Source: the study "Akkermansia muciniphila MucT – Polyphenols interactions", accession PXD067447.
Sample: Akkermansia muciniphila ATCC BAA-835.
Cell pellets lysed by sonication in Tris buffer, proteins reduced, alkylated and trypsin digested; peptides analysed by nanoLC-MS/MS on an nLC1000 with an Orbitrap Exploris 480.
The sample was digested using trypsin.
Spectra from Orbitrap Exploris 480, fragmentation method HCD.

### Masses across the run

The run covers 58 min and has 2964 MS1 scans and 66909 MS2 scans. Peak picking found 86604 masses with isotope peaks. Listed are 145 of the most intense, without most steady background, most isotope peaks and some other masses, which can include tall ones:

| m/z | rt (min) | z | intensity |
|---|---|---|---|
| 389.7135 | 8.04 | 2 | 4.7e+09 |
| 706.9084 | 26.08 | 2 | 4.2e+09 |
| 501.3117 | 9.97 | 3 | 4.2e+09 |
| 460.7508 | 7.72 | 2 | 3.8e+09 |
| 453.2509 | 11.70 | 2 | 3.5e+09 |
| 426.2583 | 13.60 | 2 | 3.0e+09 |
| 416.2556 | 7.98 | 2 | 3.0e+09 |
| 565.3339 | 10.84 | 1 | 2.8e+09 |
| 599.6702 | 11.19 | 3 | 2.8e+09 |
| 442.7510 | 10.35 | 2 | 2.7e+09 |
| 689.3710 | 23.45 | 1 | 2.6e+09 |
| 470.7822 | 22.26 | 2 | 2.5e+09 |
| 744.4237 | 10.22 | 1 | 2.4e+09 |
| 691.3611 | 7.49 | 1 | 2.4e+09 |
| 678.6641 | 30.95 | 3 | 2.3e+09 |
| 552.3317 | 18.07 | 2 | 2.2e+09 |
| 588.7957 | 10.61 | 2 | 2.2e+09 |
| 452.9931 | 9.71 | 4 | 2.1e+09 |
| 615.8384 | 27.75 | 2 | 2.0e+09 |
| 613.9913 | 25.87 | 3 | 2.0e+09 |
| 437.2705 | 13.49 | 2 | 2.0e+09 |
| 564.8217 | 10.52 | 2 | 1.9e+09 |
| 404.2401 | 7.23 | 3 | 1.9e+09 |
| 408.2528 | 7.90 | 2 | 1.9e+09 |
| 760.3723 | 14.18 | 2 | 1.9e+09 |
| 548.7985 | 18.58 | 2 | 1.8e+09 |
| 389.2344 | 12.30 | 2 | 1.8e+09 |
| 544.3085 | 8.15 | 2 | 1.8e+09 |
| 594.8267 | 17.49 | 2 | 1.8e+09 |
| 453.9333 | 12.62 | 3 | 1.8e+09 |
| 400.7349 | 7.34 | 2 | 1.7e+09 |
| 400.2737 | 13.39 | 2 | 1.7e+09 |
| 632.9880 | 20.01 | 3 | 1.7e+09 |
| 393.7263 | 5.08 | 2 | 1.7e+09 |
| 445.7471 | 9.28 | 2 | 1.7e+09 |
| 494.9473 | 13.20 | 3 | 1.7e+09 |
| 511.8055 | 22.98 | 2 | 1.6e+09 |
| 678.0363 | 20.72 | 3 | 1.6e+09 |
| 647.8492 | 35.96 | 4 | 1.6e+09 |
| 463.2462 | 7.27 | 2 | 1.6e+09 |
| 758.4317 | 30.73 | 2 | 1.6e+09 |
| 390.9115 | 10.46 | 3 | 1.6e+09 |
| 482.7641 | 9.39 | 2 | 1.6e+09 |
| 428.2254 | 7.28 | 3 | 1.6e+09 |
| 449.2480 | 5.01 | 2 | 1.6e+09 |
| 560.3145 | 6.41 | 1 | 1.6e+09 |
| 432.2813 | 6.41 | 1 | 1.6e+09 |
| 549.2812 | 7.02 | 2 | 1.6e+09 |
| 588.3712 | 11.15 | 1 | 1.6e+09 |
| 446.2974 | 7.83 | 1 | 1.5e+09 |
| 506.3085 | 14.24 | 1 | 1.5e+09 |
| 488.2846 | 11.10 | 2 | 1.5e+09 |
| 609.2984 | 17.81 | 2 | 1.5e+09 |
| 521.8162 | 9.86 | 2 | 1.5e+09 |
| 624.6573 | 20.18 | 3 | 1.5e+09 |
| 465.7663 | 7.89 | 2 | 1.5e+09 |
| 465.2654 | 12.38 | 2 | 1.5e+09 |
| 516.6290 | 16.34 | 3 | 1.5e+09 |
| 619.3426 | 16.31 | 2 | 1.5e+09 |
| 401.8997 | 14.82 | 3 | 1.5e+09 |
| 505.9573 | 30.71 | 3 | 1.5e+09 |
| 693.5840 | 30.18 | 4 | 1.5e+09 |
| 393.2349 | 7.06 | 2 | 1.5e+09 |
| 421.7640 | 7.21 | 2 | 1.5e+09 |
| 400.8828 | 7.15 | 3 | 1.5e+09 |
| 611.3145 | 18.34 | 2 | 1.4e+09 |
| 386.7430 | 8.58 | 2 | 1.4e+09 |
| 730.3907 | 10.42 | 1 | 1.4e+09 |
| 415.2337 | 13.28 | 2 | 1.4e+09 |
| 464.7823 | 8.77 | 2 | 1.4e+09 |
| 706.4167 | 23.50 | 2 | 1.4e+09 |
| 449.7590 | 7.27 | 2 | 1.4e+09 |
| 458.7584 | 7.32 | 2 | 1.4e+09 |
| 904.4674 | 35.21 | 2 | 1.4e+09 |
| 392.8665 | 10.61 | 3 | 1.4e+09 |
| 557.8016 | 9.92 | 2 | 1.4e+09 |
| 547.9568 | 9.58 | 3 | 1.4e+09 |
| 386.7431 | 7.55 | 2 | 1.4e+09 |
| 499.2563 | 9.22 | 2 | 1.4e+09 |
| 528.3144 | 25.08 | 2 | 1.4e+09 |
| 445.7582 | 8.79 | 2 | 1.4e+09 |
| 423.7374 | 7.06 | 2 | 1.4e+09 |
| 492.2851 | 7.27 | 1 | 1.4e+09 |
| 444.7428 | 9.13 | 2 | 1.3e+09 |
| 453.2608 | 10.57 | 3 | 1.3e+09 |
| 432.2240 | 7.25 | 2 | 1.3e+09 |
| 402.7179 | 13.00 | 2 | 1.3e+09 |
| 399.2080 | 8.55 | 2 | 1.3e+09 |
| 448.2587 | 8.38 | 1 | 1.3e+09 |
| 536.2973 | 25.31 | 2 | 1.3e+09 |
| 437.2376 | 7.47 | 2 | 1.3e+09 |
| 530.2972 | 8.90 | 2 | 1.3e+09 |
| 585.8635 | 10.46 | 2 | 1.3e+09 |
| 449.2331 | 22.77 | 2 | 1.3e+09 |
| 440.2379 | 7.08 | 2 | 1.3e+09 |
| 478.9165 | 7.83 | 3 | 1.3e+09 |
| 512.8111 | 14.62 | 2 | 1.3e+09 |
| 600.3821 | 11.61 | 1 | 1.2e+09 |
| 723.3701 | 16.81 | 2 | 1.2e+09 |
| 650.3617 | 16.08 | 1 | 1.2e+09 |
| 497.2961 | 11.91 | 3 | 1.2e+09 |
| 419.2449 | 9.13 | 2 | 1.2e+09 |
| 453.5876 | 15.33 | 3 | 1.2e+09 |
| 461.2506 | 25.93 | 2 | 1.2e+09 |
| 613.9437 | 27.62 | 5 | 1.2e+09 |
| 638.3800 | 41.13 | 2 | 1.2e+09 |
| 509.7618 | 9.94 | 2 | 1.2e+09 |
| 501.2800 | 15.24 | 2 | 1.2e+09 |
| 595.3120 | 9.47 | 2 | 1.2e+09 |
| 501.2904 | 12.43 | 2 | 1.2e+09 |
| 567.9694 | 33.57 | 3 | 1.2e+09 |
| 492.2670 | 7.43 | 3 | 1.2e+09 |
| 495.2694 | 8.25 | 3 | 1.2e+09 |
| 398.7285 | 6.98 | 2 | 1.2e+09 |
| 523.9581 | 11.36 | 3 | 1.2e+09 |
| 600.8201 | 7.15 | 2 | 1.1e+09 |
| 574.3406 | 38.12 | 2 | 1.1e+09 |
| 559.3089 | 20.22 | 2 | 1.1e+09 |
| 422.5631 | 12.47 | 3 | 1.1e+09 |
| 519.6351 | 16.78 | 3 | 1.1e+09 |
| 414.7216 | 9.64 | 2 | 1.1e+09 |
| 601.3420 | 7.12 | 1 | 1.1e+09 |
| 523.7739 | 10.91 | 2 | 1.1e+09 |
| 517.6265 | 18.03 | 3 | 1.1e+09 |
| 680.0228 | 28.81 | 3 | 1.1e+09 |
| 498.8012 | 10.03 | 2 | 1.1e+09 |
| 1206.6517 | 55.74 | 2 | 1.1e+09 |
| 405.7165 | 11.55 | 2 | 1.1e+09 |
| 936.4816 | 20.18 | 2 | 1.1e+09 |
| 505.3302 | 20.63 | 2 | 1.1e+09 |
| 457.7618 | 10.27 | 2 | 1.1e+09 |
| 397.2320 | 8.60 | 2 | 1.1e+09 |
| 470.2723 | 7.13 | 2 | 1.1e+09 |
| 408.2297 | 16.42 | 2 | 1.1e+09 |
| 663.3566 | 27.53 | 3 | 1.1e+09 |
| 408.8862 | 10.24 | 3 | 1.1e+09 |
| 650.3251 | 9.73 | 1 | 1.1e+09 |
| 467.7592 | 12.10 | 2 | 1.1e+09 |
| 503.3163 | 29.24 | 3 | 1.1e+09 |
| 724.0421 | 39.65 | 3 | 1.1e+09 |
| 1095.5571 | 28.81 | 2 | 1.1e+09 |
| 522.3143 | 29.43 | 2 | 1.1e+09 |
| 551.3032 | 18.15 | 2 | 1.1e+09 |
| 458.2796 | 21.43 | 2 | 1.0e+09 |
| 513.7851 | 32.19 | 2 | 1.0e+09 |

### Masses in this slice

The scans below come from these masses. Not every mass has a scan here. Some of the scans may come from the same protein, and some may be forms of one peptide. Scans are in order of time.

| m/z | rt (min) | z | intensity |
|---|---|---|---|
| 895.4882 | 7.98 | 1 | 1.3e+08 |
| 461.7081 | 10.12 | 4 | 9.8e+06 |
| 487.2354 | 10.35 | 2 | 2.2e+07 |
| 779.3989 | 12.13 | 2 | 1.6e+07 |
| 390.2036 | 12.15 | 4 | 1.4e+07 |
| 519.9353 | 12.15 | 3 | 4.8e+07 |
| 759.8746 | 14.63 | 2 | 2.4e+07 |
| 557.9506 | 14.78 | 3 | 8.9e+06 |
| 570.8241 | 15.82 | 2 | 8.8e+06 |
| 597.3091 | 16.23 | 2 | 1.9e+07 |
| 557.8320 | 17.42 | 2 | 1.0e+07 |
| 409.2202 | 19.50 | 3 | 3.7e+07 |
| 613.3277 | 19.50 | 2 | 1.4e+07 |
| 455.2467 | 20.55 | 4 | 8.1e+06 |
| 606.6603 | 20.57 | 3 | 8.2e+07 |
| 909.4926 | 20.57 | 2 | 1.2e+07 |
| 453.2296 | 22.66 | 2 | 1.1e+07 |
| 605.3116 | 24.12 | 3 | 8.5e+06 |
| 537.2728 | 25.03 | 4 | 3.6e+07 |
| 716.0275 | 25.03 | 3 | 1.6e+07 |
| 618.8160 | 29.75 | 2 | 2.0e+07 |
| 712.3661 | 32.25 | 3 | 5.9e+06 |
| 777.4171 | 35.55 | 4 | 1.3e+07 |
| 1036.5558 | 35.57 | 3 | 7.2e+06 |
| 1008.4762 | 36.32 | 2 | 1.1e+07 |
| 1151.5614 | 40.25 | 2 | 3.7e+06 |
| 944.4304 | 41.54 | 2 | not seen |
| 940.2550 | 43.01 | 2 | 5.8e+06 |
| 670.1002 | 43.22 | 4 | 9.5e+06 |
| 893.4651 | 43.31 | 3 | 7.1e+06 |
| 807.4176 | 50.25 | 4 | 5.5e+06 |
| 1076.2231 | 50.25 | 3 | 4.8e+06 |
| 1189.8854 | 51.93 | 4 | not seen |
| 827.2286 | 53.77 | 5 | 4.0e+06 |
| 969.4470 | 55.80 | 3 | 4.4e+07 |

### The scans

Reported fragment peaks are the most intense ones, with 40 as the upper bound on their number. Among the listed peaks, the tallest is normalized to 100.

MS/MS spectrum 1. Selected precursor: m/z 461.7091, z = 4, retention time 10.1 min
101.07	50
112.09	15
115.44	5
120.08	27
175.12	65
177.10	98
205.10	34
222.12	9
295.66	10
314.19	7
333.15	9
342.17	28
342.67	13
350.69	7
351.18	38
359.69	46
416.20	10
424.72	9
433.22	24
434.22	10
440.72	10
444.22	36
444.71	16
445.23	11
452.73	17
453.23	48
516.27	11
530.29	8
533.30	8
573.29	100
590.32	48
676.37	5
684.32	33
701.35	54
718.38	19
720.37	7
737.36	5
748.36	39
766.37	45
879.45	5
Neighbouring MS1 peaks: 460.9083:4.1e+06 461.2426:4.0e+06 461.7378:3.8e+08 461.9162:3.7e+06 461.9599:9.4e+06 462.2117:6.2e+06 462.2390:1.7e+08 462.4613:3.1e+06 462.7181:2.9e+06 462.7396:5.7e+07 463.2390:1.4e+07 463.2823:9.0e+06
Plausible peptides: no reliable match
A peptide near this m/z would explain some peaks: GFQGAMRR (2+, m/z 461.74): 175.12 -> y1 | 205.10 -> b2 | 333.15 -> b3 | 533.30 -> y4 | 590.32 -> y5 | 718.38 -> y6 | 748.36 -> b7

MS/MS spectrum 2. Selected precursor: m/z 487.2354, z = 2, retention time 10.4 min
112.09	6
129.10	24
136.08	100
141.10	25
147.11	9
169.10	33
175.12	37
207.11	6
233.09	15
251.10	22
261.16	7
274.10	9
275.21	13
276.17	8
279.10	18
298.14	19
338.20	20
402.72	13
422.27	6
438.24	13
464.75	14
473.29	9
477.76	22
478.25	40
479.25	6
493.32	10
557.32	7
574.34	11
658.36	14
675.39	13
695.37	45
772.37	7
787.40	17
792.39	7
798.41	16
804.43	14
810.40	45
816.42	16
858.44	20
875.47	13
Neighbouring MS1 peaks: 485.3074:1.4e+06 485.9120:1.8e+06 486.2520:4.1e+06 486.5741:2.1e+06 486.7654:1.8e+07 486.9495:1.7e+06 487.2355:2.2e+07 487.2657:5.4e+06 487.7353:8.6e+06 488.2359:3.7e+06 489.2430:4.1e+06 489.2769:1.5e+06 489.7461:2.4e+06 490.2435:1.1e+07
Plausible peptides:
- YDSDAFKK, secure
Marked peaks: 147.11 -> y1 | 275.21 -> y2 | 422.27 -> y3 | 493.32 -> y4 | 695.37 -> y6 | 810.40 -> y7 | 279.10 -> b2 | 129.10 -> y1-H2O | 792.39 -> y7-H2O | 251.10 -> a2 | 274.10 -> internal SDA | 136.08 -> imm. Y

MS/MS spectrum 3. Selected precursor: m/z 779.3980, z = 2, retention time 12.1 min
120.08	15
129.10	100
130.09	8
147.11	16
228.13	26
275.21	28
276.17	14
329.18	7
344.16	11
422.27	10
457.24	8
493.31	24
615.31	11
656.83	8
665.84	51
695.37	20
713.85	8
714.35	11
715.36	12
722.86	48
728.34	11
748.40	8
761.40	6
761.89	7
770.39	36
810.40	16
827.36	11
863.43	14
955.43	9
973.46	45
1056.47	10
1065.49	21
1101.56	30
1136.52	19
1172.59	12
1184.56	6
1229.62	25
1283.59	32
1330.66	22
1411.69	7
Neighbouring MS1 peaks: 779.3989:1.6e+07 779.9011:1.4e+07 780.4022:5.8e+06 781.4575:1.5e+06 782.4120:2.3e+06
Compared with scan 2, this peptide measures about 584.33 Da heavier. Shared peaks include scan 2's y1, y2, y3, y4, y6 and y7. Shifted by that mass: that scan's b2 to 863.43 (b8 here).
Plausible peptides:
- INTGAKYDSDAFKK, secure
Marked peaks: 147.11 -> y1 | 275.21 -> y2 | 422.27 -> y3 | 493.31 -> y4 | 695.37 -> y6 | 810.40 -> y7 | 973.46 -> y8 | 1101.56 -> y9 | 1172.59 -> y10 | 1229.62 -> y11 | 615.31 -> y11++ | 1330.66 -> y12 | 665.84 -> y12++ | 722.86 -> y13++ | 228.13 -> b2 | 329.18 -> b3 | 457.24 -> b5 | 748.40 -> b7 | 863.43 -> b8 | 1065.49 -> b10 | 1136.52 -> b11 | 1283.59 -> b12 | 1411.69 -> b13 | 129.10 -> y1-H2O | 130.09 -> y1-NH3 | 656.83 -> y12-H2O++ | 713.85 -> y13-H2O++ | 714.35 -> y13-NH3++ | 770.39 -> p-H2O++ | 276.17 -> internal FK | 344.16 -> internal NTGA | 120.08 -> imm. F

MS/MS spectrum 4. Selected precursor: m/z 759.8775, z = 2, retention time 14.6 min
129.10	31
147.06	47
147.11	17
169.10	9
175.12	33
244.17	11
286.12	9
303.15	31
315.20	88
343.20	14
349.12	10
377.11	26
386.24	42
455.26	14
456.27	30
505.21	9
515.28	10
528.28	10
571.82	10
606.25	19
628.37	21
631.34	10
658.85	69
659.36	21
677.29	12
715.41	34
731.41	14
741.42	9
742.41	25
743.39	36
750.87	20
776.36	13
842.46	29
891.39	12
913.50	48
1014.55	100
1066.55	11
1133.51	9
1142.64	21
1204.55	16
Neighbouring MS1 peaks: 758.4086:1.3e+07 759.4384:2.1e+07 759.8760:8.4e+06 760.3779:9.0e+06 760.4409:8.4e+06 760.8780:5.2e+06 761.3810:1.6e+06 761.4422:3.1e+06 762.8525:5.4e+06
Plausible peptides:
- KAVDEAMEARQDR, uncertain
Marked peaks: 175.12 -> y1 | 750.87 -> p-H2O++

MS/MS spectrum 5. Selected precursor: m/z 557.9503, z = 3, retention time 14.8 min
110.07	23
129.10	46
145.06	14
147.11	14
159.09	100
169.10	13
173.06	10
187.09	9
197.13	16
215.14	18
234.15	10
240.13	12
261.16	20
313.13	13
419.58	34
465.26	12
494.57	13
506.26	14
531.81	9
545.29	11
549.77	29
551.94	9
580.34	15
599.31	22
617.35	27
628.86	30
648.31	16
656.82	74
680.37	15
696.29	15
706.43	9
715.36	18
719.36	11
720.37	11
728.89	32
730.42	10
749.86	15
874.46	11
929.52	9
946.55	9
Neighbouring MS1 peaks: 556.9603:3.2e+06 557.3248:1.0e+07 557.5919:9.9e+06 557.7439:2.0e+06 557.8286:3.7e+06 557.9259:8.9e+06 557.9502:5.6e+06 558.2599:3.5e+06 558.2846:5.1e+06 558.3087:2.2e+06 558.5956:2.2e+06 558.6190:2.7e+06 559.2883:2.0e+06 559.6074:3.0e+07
Plausible peptides:
- ELDNYLHKNPETAK, uncertain
Marked peaks: 147.11 -> y1 | 545.29 -> y5 | 715.36 -> y12++ | 129.10 -> y1-H2O | 215.14 -> a2 | 551.94 -> p-H2O+++ | 110.07 -> imm. H

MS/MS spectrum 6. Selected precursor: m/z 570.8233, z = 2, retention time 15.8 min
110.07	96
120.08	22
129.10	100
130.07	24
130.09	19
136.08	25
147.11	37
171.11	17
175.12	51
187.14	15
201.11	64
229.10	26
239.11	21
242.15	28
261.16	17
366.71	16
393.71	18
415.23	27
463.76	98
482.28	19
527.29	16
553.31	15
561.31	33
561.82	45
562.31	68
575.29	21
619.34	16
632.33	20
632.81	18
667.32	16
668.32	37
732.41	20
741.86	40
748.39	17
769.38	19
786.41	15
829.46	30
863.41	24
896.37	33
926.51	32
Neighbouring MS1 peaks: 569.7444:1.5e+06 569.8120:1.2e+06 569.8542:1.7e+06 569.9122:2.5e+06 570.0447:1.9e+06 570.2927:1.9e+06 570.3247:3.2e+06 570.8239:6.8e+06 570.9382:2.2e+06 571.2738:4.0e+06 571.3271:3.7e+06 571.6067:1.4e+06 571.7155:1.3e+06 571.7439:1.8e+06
Plausible peptides:
- GLALHFNGRR, favoured
- LTPPHTAYIK, outside chance
The evidence is split between these peptides.
Marked peaks under the best match: 175.12 -> y1 | 786.41 -> y6 | 393.71 -> y6++ | 171.11 -> b2 | 242.15 -> b3 | 632.33 -> y5-NH3 | 769.38 -> y6-NH3 | 561.82 -> p-H2O++ | 562.31 -> p-NH3++ | 110.07 -> imm. H | 120.08 -> imm. F

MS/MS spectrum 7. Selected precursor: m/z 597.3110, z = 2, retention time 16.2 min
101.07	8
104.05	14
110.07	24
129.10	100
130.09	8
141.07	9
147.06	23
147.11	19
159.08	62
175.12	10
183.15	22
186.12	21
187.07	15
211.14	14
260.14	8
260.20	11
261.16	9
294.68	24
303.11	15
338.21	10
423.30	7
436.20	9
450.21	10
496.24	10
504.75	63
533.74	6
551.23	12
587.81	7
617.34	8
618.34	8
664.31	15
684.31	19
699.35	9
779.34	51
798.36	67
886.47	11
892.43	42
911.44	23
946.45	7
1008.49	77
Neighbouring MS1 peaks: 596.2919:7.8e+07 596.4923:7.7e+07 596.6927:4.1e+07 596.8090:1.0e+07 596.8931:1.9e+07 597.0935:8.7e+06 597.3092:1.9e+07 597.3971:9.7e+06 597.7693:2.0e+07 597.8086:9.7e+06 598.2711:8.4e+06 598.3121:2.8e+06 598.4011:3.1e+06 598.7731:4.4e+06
Plausible peptides:
- GKPLNSFGMSR, secure
Marked peaks: 175.12 -> y1 | 450.21 -> y4 | 684.31 -> y6 | 798.36 -> y7 | 911.44 -> y8 | 1008.49 -> y9 | 504.75 -> y9++ | 186.12 -> b2 | 496.24 -> y9-NH3++ | 104.05 -> imm. M

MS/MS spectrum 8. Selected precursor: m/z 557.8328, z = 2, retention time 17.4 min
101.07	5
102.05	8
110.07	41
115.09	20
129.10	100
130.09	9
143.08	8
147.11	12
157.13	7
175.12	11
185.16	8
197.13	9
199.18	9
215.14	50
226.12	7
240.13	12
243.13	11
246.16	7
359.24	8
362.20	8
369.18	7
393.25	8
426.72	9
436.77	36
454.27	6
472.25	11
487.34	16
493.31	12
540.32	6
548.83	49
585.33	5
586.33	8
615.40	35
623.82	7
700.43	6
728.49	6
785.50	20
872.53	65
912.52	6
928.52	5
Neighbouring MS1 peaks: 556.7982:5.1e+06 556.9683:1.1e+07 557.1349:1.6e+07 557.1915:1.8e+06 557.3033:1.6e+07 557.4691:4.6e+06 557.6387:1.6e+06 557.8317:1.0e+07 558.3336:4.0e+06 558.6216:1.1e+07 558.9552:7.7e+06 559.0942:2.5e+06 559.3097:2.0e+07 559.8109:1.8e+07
Plausible peptides:
- ELSGIQKLAR, secure
Marked peaks: 175.12 -> y1 | 246.16 -> y2 | 359.24 -> y3 | 487.34 -> y4 | 615.40 -> y5 | 785.50 -> y7 | 393.25 -> y7++ | 872.53 -> y8 | 436.77 -> y8++ | 493.31 -> y9++ | 243.13 -> b2 | 369.18 -> b4-H2O | 102.05 -> a1 | 215.14 -> a2 | 548.83 -> p-H2O++ | 101.07 -> imm. Q

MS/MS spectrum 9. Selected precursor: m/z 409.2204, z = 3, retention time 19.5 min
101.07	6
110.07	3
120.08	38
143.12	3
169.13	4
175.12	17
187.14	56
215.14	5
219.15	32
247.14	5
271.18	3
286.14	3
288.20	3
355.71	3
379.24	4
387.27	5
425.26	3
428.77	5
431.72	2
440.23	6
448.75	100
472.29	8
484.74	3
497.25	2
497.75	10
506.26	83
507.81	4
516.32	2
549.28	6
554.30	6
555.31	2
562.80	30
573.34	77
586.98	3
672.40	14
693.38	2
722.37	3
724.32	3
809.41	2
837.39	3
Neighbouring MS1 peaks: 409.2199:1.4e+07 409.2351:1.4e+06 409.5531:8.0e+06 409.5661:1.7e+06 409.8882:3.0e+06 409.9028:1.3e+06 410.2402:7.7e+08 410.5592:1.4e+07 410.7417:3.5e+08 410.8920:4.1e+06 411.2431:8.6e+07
Plausible peptides:
- TLDWREHIR, secure
Marked peaks: 175.12 -> y1 | 288.20 -> y2 | 425.26 -> y3 | 554.30 -> y4 | 355.71 -> y5++ | 448.75 -> y6++ | 506.26 -> y7++ | 562.80 -> y8++ | 215.14 -> b2 | 271.18 -> y2-NH3 | 693.38 -> y5-NH3 | 440.23 -> y6-NH3++ | 497.25 -> y7-H2O++ | 497.75 -> y7-NH3++ | 187.14 -> a2 | 110.07 -> imm. H

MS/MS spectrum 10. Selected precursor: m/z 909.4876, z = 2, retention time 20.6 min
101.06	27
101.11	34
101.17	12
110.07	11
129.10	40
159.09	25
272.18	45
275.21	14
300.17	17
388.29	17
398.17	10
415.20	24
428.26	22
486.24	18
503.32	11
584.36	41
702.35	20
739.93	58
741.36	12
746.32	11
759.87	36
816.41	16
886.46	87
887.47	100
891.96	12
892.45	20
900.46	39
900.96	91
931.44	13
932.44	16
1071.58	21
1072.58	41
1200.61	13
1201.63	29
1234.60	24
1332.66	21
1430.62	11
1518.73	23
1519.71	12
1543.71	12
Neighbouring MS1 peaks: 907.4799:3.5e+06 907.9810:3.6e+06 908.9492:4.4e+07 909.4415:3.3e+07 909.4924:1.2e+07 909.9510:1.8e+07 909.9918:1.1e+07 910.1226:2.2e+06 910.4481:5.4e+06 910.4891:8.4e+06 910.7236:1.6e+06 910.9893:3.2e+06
Plausible peptides:
- HSDLAGLVTQPDRPVGR, uncertain
Marked peaks: 428.26 -> y4 | 584.36 -> y5 | 739.93 -> y14++ | 1234.60 -> b12 | 900.46 -> p-H2O++ | 900.96 -> p-NH3++ | 110.07 -> imm. H
Another precursor seems to contribute: WLDAMEGKPGNDDLKK (2+, m/z 908.95): 275.21 -> y2 | 300.17 -> b2 | 388.29 -> y3 | 415.20 -> b3 | 486.24 -> b4 | 503.32 -> y4 | 746.32 -> b6 | 886.46 -> y8 | 931.44 -> b8 | 1071.58 -> y10 | 1200.61 -> y11

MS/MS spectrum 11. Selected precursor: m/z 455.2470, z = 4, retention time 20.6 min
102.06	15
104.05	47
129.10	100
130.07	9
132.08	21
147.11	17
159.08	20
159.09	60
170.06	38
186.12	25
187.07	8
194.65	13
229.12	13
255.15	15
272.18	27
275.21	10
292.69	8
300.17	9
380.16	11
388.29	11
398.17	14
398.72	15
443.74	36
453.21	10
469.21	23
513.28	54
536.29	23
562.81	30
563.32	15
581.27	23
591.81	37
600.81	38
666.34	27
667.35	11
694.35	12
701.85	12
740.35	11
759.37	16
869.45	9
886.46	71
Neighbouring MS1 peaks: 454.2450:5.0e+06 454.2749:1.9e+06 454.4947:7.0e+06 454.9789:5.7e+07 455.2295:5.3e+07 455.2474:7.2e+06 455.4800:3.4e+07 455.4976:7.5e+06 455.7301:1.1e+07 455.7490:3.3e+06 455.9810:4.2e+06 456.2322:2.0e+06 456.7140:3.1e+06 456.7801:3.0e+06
Plausible peptides:
- HSDLAGLVTQPDRPVGR, probable
Marked peaks: 292.69 -> y5++ | 398.72 -> y7++ | 513.28 -> y9++ | 562.81 -> y10++ | 453.21 -> b4 | 581.27 -> b6 | 694.35 -> b7

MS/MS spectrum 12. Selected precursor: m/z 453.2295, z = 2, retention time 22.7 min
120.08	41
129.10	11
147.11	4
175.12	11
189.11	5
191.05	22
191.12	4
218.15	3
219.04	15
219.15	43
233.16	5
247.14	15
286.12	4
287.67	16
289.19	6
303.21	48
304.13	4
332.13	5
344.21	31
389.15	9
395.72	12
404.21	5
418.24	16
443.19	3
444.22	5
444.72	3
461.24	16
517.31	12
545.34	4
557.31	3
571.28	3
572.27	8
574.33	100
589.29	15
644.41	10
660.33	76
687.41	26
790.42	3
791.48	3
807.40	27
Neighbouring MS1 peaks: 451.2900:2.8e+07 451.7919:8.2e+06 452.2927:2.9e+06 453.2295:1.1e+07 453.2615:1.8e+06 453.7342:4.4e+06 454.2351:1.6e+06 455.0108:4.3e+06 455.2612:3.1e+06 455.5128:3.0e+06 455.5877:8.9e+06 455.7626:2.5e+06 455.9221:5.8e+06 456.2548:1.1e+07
Plausible peptides:
- DSERDRK, favoured
Marked peaks: 147.11 -> y1 | 303.21 -> y2 | 418.24 -> y3 | 790.42 -> y6 | 395.72 -> y6++ | 129.10 -> y1-H2O | 444.22 -> p-H2O++

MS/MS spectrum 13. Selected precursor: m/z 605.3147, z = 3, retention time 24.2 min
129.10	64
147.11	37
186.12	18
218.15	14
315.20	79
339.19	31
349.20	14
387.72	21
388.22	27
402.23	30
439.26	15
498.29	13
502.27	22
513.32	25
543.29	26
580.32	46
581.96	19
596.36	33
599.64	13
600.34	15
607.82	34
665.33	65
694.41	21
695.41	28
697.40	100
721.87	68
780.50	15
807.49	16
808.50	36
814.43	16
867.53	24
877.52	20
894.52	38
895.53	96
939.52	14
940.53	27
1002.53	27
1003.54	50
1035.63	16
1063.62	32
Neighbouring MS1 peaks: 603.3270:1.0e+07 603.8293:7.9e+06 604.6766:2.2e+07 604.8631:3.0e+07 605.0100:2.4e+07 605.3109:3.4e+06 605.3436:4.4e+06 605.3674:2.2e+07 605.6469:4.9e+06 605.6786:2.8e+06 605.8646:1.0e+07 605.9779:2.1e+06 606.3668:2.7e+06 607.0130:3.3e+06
Plausible peptides:
- ADGKIDWTRPAEEIGR, probable
Marked peaks: 607.82 -> y10++ | 665.33 -> y11++ | 721.87 -> y12++ | 814.43 -> y14++ | 543.29 -> y14+++ | 599.64 -> p-NH3+++
Another precursor seems to contribute: RLPMPVLSPAK (2+, m/z 604.86): 147.11 -> y1 | 218.15 -> y2 | 315.20 -> y3 | 402.23 -> y4 | 498.29 -> b4 | 694.41 -> b6 | 807.49 -> b7 | 894.52 -> b8

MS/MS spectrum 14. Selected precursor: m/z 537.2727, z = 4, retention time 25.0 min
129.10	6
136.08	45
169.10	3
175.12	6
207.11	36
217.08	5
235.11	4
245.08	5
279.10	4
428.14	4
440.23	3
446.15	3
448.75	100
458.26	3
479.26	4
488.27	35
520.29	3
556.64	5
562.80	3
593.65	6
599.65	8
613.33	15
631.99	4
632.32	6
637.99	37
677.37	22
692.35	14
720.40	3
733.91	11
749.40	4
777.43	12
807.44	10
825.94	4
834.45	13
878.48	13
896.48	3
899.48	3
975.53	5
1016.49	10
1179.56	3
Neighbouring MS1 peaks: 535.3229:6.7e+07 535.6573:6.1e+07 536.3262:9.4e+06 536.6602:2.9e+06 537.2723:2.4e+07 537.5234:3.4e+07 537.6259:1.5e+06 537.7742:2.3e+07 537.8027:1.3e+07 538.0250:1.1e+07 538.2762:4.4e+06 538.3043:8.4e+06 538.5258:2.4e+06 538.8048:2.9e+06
Against scan 9, the neutral mass is about 920.42 Da heavier. Recurring here: scan 9's y1, y6++ and y8++.
Plausible peptides:
- AYDENSIKTLDWREHIR, secure
Marked peaks: 175.12 -> y1 | 896.48 -> y6 | 448.75 -> y6++ | 562.80 -> y8++ | 613.33 -> y9++ | 677.37 -> y10++ | 733.91 -> y11++ | 777.43 -> y12++ | 834.45 -> y13++ | 556.64 -> y13+++ | 599.65 -> y14+++ | 637.99 -> y15+++ | 692.35 -> y16+++ | 235.11 -> b2 | 878.48 -> y6-H2O | 440.23 -> y6-NH3++ | 825.94 -> y13-NH3++ | 207.11 -> a2 | 217.08 -> internal DE-CO | 245.08 -> internal DE | 279.10 -> internal YD | 446.15 -> internal DENS | 458.26 -> internal KTLD | 136.08 -> imm. Y

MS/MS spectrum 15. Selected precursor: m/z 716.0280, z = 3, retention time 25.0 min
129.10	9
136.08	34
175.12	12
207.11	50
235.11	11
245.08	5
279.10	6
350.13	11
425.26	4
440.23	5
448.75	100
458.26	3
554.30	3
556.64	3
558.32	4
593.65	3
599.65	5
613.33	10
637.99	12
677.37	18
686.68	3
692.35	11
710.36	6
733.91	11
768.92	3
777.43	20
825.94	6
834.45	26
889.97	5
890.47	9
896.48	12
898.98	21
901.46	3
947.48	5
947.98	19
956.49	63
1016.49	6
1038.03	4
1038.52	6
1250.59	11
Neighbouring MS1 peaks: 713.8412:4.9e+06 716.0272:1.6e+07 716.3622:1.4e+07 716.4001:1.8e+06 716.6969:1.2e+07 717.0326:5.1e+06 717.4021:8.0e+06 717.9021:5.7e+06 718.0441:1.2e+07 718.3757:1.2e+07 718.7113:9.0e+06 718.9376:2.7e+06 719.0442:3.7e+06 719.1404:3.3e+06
Same neutral mass as scan 14, in a different charge state and at about the same time. Shared peaks include scan 14's y9++, y10++, y11++, y12++, y13++, y14+++, y15+++ and y16+++.
Plausible peptides:
- AYDENSIKTLDWREHIR, secure
Marked peaks: 175.12 -> y1 | 425.26 -> y3 | 554.30 -> y4 | 896.48 -> y6 | 448.75 -> y6++ | 613.33 -> y9++ | 677.37 -> y10++ | 733.91 -> y11++ | 777.43 -> y12++ | 834.45 -> y13++ | 898.98 -> y14++ | 599.65 -> y14+++ | 956.49 -> y15++ | 637.99 -> y15+++ | 1038.03 -> y16++ | 692.35 -> y16+++ | 235.11 -> b2 | 350.13 -> b3 | 1250.59 -> b11 | 440.23 -> y6-NH3++ | 768.92 -> y12-NH3++ | 825.94 -> y13-NH3++ | 889.97 -> y14-H2O++ | 890.47 -> y14-NH3++ | 947.48 -> y15-H2O++ | 947.98 -> y15-NH3++ | 207.11 -> a2 | 710.36 -> p-NH3+++ | 245.08 -> internal DE | 279.10 -> internal YD | 458.26 -> internal KTLD | 136.08 -> imm. Y | 1038.52 -> y16++ isotope

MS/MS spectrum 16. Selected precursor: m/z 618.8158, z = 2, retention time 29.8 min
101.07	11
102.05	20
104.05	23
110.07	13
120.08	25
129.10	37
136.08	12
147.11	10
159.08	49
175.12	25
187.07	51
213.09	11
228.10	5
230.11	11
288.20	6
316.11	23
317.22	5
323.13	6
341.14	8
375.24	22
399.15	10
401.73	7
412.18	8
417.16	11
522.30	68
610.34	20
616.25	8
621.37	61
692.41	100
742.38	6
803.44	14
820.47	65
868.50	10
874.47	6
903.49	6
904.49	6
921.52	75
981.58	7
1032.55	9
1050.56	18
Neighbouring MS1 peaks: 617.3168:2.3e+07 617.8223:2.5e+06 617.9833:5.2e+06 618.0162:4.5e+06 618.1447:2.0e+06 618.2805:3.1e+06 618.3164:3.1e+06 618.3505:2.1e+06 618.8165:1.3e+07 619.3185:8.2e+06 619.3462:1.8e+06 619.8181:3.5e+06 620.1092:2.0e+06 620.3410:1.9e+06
Plausible peptides:
- DAETQAVFSLR, secure
Marked peaks: 175.12 -> y1 | 288.20 -> y2 | 375.24 -> y3 | 522.30 -> y4 | 621.37 -> y5 | 692.41 -> y6 | 820.47 -> y7 | 921.52 -> y8 | 1050.56 -> y9 | 187.07 -> b2 | 316.11 -> b3 | 417.16 -> b4 | 803.44 -> y7-NH3 | 401.73 -> y7-H2O++ | 904.49 -> y8-NH3 | 1032.55 -> y9-H2O | 399.15 -> b4-H2O | 159.08 -> a2 | 230.11 -> internal TQ | 101.07 -> imm. Q | 102.05 -> imm. E | 120.08 -> imm. F

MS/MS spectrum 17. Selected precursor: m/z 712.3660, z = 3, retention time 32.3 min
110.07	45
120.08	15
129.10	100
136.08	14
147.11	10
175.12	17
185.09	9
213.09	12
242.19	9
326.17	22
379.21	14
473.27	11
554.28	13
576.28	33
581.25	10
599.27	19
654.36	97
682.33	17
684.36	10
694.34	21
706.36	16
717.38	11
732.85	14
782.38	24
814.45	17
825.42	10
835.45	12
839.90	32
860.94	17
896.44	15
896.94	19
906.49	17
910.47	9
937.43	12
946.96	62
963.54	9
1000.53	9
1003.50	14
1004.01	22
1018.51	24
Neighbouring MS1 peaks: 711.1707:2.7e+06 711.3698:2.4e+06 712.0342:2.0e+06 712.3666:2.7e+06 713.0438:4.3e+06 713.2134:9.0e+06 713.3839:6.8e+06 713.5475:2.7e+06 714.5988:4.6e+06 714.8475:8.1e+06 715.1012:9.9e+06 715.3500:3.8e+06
Plausible peptides:
- KITIDVTPDGLCEVRDFGR isolated at M+1, probable
Marked peaks: 175.12 -> y1 | 379.21 -> y3 | 576.28 -> y10++ | 682.33 -> y12++ | 732.85 -> y13++ | 782.38 -> y14++ | 839.90 -> y15++ | 896.44 -> y16++ | 946.96 -> y17++ | 1003.50 -> y18++ | 242.19 -> b2 | 706.36 -> p-NH3+++ | 120.08 -> imm. F | 896.94 -> y16++ isotope | 1004.01 -> y18++ isotope

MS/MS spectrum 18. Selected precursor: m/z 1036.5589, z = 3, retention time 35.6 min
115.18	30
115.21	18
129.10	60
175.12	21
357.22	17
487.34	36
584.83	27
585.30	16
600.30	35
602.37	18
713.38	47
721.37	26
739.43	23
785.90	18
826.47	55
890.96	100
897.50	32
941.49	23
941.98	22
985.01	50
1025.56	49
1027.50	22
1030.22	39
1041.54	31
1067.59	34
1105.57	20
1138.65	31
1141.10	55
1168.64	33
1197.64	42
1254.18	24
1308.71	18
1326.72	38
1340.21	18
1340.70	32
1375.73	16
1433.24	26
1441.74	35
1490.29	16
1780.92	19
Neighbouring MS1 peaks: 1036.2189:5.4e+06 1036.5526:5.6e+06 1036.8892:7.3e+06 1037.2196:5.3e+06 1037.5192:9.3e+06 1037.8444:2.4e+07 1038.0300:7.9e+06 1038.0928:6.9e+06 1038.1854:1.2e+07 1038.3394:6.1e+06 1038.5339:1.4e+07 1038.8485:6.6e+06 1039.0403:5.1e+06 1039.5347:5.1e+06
Plausible peptides:
- KLDAGDIIAQISTPLEGSETGGTLHDKLAR isolated at M+1, secure
Marked peaks: 175.12 -> y1 | 487.34 -> y4 | 602.37 -> y5 | 739.43 -> y6 | 1067.59 -> y10 | 1168.64 -> y11 | 584.83 -> y11++ | 1441.74 -> y14 | 721.37 -> y14++ | 785.90 -> y15++ | 1780.92 -> y17 | 890.96 -> y17++ | 941.49 -> y18++ | 985.01 -> y19++ | 1041.54 -> y20++ | 1105.57 -> y21++ | 1141.10 -> y22++ | 1197.64 -> y23++ | 1254.18 -> y24++ | 1340.21 -> y26++ | 1375.73 -> y27++ | 1433.24 -> y28++ | 357.22 -> b3 | 600.30 -> b6 | 713.38 -> b7 | 826.47 -> b8 | 897.50 -> b9 | 1025.56 -> b10 | 1138.65 -> b11 | 1326.72 -> b13 | 1308.71 -> b13-H2O | 1030.22 -> p-H2O+++ | 1340.70 -> y26++ isotope

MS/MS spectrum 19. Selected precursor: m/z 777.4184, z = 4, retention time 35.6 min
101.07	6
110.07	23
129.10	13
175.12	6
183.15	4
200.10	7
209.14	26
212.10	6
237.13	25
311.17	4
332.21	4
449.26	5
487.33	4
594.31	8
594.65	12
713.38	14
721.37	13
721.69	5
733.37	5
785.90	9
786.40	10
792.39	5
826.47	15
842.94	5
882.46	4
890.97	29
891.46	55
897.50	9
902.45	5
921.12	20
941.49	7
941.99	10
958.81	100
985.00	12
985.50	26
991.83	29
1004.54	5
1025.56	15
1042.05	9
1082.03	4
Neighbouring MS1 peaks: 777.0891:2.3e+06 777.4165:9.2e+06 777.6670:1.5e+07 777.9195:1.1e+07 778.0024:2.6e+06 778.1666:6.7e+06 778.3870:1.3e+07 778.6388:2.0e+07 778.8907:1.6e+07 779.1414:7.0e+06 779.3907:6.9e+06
Plausible peptides:
- KLDAGDIIAQISTPLEGSETGGTLHDKLAR, uncertain
- KLDAGDIIAQISTPLEGTETGGSLHDKLAR, uncertain
The evidence is split between these peptides.
Marked peaks under the best match: 175.12 -> y1 | 487.33 -> y4 | 721.37 -> y14++ | 785.90 -> y15++ | 890.97 -> y17++ | 594.31 -> y17+++ | 941.49 -> y18++ | 985.00 -> y19++ | 713.38 -> b7 | 826.47 -> b8 | 897.50 -> b9 | 449.26 -> b9++ | 1025.56 -> b10 | 882.46 -> y17-NH3++ | 101.07 -> imm. Q | 110.07 -> imm. H | 594.65 -> y17+++ isotope | 786.40 -> y15++ isotope | 891.46 -> y17++ isotope | 941.99 -> y18++ isotope | 985.50 -> y19++ isotope

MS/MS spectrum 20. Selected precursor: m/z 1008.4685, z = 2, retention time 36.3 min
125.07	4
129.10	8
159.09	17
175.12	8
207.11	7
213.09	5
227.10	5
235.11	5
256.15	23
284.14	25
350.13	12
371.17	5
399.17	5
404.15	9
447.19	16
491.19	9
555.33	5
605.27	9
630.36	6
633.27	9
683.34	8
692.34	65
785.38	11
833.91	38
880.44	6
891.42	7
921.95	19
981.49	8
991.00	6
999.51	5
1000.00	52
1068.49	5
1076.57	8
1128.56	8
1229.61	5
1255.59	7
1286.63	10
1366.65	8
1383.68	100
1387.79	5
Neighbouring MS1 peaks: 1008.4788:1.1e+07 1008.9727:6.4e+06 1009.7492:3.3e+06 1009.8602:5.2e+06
Plausible peptides:
- AYDPWPGTFTNYWNRK, probable
Marked peaks: 880.44 -> y6 | 981.49 -> y7 | 1128.56 -> y8 | 1229.61 -> y9 | 1286.63 -> y10 | 1383.68 -> y11 | 692.34 -> y11++ | 785.38 -> y12++ | 833.91 -> y13++ | 891.42 -> y14++ | 235.11 -> b2 | 350.13 -> b3 | 447.19 -> b4 | 633.27 -> b5 | 129.10 -> y1-H2O | 1366.65 -> y11-NH3 | 683.34 -> y11-H2O++ | 207.11 -> a2 | 605.27 -> a5 | 213.09 -> internal DP | 256.15 -> internal PW-CO | 284.14 -> internal PW | 399.17 -> internal DPW | 159.09 -> imm. W

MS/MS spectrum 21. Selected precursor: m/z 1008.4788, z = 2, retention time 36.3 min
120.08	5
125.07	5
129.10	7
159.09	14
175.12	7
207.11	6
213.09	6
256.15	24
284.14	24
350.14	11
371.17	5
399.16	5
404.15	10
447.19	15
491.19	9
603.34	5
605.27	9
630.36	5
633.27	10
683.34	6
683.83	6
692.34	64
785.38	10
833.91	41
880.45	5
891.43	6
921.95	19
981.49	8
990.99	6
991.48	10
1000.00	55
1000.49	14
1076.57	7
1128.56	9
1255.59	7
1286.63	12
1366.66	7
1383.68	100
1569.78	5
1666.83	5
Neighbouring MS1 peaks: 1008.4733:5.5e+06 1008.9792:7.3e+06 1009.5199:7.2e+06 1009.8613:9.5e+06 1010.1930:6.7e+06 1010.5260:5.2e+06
The same precursor as scan 20 and at about the same time. The peaks in common include that scan's y7, y8, y10, y11, y11++, y12++, y13++ and y14++.
Plausible peptides:
- AYDPWPGTFTNYWNRK, secure
Marked peaks: 603.34 -> y4 | 880.45 -> y6 | 981.49 -> y7 | 1128.56 -> y8 | 1286.63 -> y10 | 1383.68 -> y11 | 692.34 -> y11++ | 1569.78 -> y12 | 785.38 -> y12++ | 1666.83 -> y13 | 833.91 -> y13++ | 891.43 -> y14++ | 350.14 -> b3 | 447.19 -> b4 | 633.27 -> b5 | 129.10 -> y1-H2O | 1366.66 -> y11-NH3 | 683.34 -> y11-H2O++ | 683.83 -> y11-NH3++ | 207.11 -> a2 | 605.27 -> a5 | 213.09 -> internal DP | 256.15 -> internal PW-CO | 284.14 -> internal PW | 399.16 -> internal DPW | 120.08 -> imm. F | 159.09 -> imm. W

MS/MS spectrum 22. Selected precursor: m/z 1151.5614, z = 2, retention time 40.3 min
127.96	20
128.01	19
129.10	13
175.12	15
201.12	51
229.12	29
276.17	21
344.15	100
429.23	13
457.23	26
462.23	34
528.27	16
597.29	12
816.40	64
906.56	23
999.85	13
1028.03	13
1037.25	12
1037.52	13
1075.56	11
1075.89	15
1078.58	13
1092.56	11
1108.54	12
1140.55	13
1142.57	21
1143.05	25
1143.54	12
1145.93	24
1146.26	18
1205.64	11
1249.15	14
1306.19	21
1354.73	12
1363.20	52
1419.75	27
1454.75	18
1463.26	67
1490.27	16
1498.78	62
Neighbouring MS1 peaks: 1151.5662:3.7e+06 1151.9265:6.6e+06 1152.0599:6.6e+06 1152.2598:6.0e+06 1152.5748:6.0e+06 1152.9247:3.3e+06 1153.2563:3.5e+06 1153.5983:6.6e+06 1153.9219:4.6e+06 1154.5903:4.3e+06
Plausible peptides:
- AVNALSDFFEIQAYRDGETR, uncertain
Marked peaks: 175.12 -> y1 | 276.17 -> y2 | 462.23 -> y4 | 816.40 -> y13++ | 1142.57 -> p-H2O++ | 1143.05 -> p-NH3++
Another precursor seems to contribute: DIDIASLNNSLIERGMQLGNGYGDLKNKTFR (3+, m/z 1151.59): 229.12 -> b2 | 344.15 -> b3 | 457.23 -> b4 | 528.27 -> b5 | 906.56 -> y7

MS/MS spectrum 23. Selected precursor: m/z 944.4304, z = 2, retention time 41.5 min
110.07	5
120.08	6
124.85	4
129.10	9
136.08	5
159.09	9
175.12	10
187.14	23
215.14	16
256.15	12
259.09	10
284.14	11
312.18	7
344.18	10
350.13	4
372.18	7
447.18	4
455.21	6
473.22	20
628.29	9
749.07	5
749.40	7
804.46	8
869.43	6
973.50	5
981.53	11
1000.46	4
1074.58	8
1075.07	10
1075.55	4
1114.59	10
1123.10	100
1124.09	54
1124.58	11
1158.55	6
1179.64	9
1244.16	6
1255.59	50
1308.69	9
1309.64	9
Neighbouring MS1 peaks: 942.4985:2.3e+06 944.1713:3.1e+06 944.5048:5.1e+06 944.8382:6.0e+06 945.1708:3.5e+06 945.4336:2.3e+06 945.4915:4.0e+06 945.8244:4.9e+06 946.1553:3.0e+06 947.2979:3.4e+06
Compared with scan 20, the neutral mass is about 128.08 Da lighter. The peaks in common include that scan's b3 and b4. Moved by the same mass, divided by the ion's charge: scan 20's y11 to 1255.59 (y10 here), y11++ to 628.29 (y10++ here).
Plausible peptides:
- AYDPWPGTFTNYWNR, probable
Marked peaks: 175.12 -> y1 | 1000.46 -> y7 | 1255.59 -> y10 | 628.29 -> y10++ | 350.13 -> b3 | 447.18 -> b4 | 120.08 -> imm. F | 136.08 -> imm. Y | 159.09 -> imm. W

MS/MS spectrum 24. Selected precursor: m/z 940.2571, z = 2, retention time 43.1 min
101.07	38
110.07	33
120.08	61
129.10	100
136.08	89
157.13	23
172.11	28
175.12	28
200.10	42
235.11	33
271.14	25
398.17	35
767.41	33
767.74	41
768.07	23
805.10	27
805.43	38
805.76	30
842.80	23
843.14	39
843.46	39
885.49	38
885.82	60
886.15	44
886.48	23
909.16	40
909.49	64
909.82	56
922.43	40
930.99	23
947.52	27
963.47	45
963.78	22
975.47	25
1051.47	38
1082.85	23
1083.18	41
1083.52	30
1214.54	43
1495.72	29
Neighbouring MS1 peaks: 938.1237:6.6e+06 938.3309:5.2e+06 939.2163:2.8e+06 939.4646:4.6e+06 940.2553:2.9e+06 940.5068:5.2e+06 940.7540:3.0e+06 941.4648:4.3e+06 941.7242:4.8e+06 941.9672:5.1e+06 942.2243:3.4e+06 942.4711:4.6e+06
Plausible peptides: no reliable match

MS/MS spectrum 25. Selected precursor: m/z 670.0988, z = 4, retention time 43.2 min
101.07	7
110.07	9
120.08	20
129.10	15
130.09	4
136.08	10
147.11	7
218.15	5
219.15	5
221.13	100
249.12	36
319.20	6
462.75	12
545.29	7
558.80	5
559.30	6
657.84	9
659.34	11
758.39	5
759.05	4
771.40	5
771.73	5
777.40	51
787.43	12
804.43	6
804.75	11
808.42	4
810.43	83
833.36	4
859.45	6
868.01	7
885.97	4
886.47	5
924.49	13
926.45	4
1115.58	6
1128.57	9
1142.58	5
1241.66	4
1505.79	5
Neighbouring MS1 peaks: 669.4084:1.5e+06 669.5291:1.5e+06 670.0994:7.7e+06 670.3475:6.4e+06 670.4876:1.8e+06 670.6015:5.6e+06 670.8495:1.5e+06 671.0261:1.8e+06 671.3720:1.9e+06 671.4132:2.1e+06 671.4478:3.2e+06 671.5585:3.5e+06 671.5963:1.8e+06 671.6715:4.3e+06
Plausible peptides:
- TFVGNFIARELDNYLHKNPETAK, secure
Marked peaks: 147.11 -> y1 | 218.15 -> y2 | 319.20 -> y3 | 545.29 -> y5 | 659.34 -> y6 | 787.43 -> y7 | 924.49 -> y8 | 462.75 -> y8++ | 657.84 -> y11++ | 758.39 -> y19+++ | 777.40 -> y20+++ | 810.43 -> y21+++ | 859.45 -> y22+++ | 249.12 -> b2 | 1115.58 -> b19++ | 129.10 -> y1-H2O | 130.09 -> y1-NH3 | 1128.57 -> y19-NH3++ | 221.13 -> a2 | 110.07 -> imm. H | 120.08 -> imm. F | 136.08 -> imm. Y

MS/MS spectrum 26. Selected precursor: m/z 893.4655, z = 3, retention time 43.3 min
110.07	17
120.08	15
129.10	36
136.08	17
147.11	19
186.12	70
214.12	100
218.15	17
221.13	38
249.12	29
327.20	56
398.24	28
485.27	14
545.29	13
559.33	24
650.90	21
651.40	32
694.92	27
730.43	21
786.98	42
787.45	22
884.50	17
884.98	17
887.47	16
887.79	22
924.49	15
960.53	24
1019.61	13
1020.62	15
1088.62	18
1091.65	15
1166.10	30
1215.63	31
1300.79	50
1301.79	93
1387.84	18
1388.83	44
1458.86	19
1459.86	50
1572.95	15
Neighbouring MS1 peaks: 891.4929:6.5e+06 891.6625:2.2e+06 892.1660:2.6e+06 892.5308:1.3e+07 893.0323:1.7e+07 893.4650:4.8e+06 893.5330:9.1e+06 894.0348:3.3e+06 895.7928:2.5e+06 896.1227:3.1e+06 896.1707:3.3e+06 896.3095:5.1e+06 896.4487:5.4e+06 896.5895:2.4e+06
Plausible peptides:
- TFVGNFIARELDNYLHKNPETAK isolated at M+1, outside chance
- TFVGN(+0.98)FIARELDNYLHKNPETAK, outside chance
- TFVGNFIARELDN(+0.98)YLHKNPETAK, outside chance
Marked peaks under the best match: 147.11 -> y1 | 218.15 -> y2 | 545.29 -> y5 | 924.49 -> y8 | 249.12 -> b2 | 129.10 -> y1-H2O | 221.13 -> a2 | 110.07 -> imm. H | 120.08 -> imm. F | 136.08 -> imm. Y

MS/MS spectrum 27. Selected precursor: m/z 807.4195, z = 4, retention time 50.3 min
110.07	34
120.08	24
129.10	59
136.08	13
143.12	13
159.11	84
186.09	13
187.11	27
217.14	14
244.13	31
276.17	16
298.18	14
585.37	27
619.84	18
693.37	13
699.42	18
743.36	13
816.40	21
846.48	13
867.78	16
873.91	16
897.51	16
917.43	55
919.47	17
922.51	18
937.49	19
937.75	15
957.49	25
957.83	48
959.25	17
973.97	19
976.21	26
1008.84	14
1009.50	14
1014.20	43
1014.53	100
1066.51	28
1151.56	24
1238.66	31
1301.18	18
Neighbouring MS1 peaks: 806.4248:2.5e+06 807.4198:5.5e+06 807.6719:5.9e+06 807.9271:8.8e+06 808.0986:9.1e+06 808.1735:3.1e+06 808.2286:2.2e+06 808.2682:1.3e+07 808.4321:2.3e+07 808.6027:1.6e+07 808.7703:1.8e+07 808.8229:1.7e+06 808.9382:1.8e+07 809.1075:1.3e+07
Plausible peptides:
- SVGLNGVGIKAVNALSDFFEIQAYRDGETR, probable
Marked peaks: 276.17 -> y2 | 816.40 -> y13++ | 873.91 -> y14++ | 917.43 -> y15++ | 973.97 -> y16++ | 1009.50 -> y17++ | 1066.51 -> y18++ | 1151.56 -> y20++ | 919.47 -> y25+++ | 957.49 -> y26+++ | 1014.20 -> y28+++ | 187.11 -> b2 | 244.13 -> b3 | 1238.66 -> b24-H2O++ | 159.11 -> a2 | 186.09 -> internal NA | 120.08 -> imm. F | 136.08 -> imm. Y | 957.83 -> y26+++ isotope | 1014.53 -> y28+++ isotope

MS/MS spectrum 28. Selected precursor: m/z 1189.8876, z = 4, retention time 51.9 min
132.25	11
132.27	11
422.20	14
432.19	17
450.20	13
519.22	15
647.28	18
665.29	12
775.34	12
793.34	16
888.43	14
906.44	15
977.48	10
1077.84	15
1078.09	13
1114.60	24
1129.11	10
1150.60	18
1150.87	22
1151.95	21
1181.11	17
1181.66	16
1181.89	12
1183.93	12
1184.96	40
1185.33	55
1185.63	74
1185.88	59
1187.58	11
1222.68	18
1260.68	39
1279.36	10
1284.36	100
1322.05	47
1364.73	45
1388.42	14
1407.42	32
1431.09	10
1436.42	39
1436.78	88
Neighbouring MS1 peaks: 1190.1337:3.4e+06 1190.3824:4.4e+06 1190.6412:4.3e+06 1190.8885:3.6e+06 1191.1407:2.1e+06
Plausible peptides: no confident match

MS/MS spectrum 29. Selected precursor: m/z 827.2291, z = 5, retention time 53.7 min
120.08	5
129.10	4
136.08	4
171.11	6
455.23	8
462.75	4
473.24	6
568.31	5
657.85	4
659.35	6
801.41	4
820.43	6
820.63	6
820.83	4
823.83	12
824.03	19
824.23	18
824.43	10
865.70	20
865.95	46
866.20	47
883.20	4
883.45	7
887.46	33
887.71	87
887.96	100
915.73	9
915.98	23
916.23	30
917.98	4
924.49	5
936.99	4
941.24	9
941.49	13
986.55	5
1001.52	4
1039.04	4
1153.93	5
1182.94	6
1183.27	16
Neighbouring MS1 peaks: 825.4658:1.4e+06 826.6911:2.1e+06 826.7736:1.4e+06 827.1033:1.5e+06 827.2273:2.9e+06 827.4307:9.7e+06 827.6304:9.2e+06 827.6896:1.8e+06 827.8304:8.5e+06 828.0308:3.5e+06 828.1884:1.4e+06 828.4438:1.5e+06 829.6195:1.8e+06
Relative to scan 25, the neutral mass is about 1454.74 Da heavier. Recurring here: scan 25's y8, y8++ and y11++.
Plausible peptides:
- LGSNTISPEGETIRTFVGNFIARELDNYLHKNPETAK, uncertain
Marked peaks: 924.49 -> y8 | 462.75 -> y8++ | 657.85 -> y11++ | 1153.93 -> y30+++ | 1182.94 -> y31+++ | 171.11 -> b2 | 473.24 -> b5 | 129.10 -> y1-H2O | 455.23 -> b5-H2O | 568.31 -> b6-H2O | 823.83 -> p-NH3^5 | 120.08 -> imm. F | 136.08 -> imm. Y | 824.03 -> p-NH3^5 isotope | 824.23 -> p-NH3^5 2nd isotope | 824.43 -> p-NH3^5 3rd isotope | 1183.27 -> y31+++ isotope

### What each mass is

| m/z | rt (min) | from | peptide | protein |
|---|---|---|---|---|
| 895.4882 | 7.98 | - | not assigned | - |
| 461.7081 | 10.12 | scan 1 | not assigned | - |
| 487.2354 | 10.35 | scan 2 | YDSDAFKK | DNA topoisomerase (ATP-hydrolyzing) (B2URD4) |
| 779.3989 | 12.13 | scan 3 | INTGAKYDSDAFKK | DNA topoisomerase (ATP-hydrolyzing) (B2URD4) |
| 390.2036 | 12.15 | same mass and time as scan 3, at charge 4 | INTGAKYDSDAFKK | DNA topoisomerase (ATP-hydrolyzing) (B2URD4) |
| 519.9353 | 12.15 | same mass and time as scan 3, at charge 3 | INTGAKYDSDAFKK | DNA topoisomerase (ATP-hydrolyzing) (B2URD4) |
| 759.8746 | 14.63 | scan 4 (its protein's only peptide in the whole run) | KAVDEAMEARQDR (uncertain) | Integrase family protein (B2UPG0), if the peptide is right (rests on one peptide) |
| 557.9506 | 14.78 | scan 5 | ELDNYLHKNPETAK (uncertain) | DNA topoisomerase (ATP-hydrolyzing) (B2URD4), if the peptide is right |
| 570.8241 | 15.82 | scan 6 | GLALHFNGRR (uncertain) | DNA topoisomerase (ATP-hydrolyzing) (B2URD4), if the peptide is right |
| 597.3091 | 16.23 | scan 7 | GKPLNSFGMSR | DNA topoisomerase (ATP-hydrolyzing) (B2URD4) |
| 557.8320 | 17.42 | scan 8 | ELSGIQKLAR | DNA topoisomerase (ATP-hydrolyzing) (B2URD4) |
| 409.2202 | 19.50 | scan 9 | TLDWREHIR | DNA topoisomerase (ATP-hydrolyzing) (B2URD4) |
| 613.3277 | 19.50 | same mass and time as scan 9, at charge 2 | TLDWREHIR | DNA topoisomerase (ATP-hydrolyzing) (B2URD4) |
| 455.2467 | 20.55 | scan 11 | HSDLAGLVTQPDRPVGR | fmt |
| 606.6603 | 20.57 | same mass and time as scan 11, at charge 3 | HSDLAGLVTQPDRPVGR | fmt |
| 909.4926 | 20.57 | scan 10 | HSDLAGLVTQPDRPVGR (uncertain) | fmt, if the peptide is right |
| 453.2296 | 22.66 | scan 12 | DSERDRK (uncertain) | DNA topoisomerase (ATP-hydrolyzing) (B2URD4), if the peptide is right |
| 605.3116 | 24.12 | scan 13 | ADGKIDWTRPAEEIGR | fmt |
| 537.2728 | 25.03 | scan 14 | AYDENSIKTLDWREHIR | DNA topoisomerase (ATP-hydrolyzing) (B2URD4) |
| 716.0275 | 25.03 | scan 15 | AYDENSIKTLDWREHIR | DNA topoisomerase (ATP-hydrolyzing) (B2URD4) |
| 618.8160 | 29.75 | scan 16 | DAETQAVFSLR | DNA topoisomerase (ATP-hydrolyzing) (B2URD4) |
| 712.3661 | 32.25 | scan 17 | KITIDVTPDGLCEVRDFGR isolated at M+1 | DNA topoisomerase (ATP-hydrolyzing) (B2URD4) |
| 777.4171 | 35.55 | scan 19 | KLDAGDIIAQISTPLEGSETGGTLHDKLAR (only a guess) | fmt, if the peptide is right |
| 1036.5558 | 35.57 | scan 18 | KLDAGDIIAQISTPLEGSETGGTLHDKLAR isolated at M+1 | fmt |
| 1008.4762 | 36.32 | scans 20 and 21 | AYDPWPGTFTNYWNRK | fmt |
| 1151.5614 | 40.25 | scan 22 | AVNALSDFFEIQAYRDGETR (uncertain) | DNA topoisomerase (ATP-hydrolyzing) (B2URD4), if the peptide is right |
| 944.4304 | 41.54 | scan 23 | AYDPWPGTFTNYWNR | fmt |
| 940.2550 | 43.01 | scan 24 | not assigned | - |
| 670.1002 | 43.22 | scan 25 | TFVGNFIARELDNYLHKNPETAK | DNA topoisomerase (ATP-hydrolyzing) (B2URD4) |
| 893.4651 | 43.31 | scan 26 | TFVGNFIARELDNYLHKNPETAK isolated at M+1 (only a guess) | DNA topoisomerase (ATP-hydrolyzing) (B2URD4), if the peptide is right |
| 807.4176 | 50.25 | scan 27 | SVGLNGVGIKAVNALSDFFEIQAYRDGETR | DNA topoisomerase (ATP-hydrolyzing) (B2URD4) |
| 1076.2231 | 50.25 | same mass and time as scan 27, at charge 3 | SVGLNGVGIKAVNALSDFFEIQAYRDGETR | DNA topoisomerase (ATP-hydrolyzing) (B2URD4) |
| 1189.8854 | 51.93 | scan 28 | not assigned | - |
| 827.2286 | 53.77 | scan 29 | LGSNTISPEGETIRTFVGNFIARELDNYLHKNPETAK (uncertain) | DNA topoisomerase (ATP-hydrolyzing) (B2URD4), if the peptide is right |
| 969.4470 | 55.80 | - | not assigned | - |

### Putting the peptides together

- Scans 2, 3, 7, 8, 9, 14, 15, 16, 17, 25 and 27: 10 peptides of DNA topoisomerase (ATP-hydrolyzing) (Amuc_1194, B2URD4). These scans cover residues 2-18, 60-78, 92-135, 328-350, 365-374 and 423-444 of its 613 residues. Scans 5, 6, 12, 22, 26 and 29 may belong here too.
- Scans 11, 13, 18, 20, 21 and 23: 5 peptides of Methionyl-tRNA formyltransferase (fmt, B2UQR9). These scans cover residues 22-38, 140-169, 206-221 and 225-240 of its 314 residues. Scans 10 and 19 may belong here too.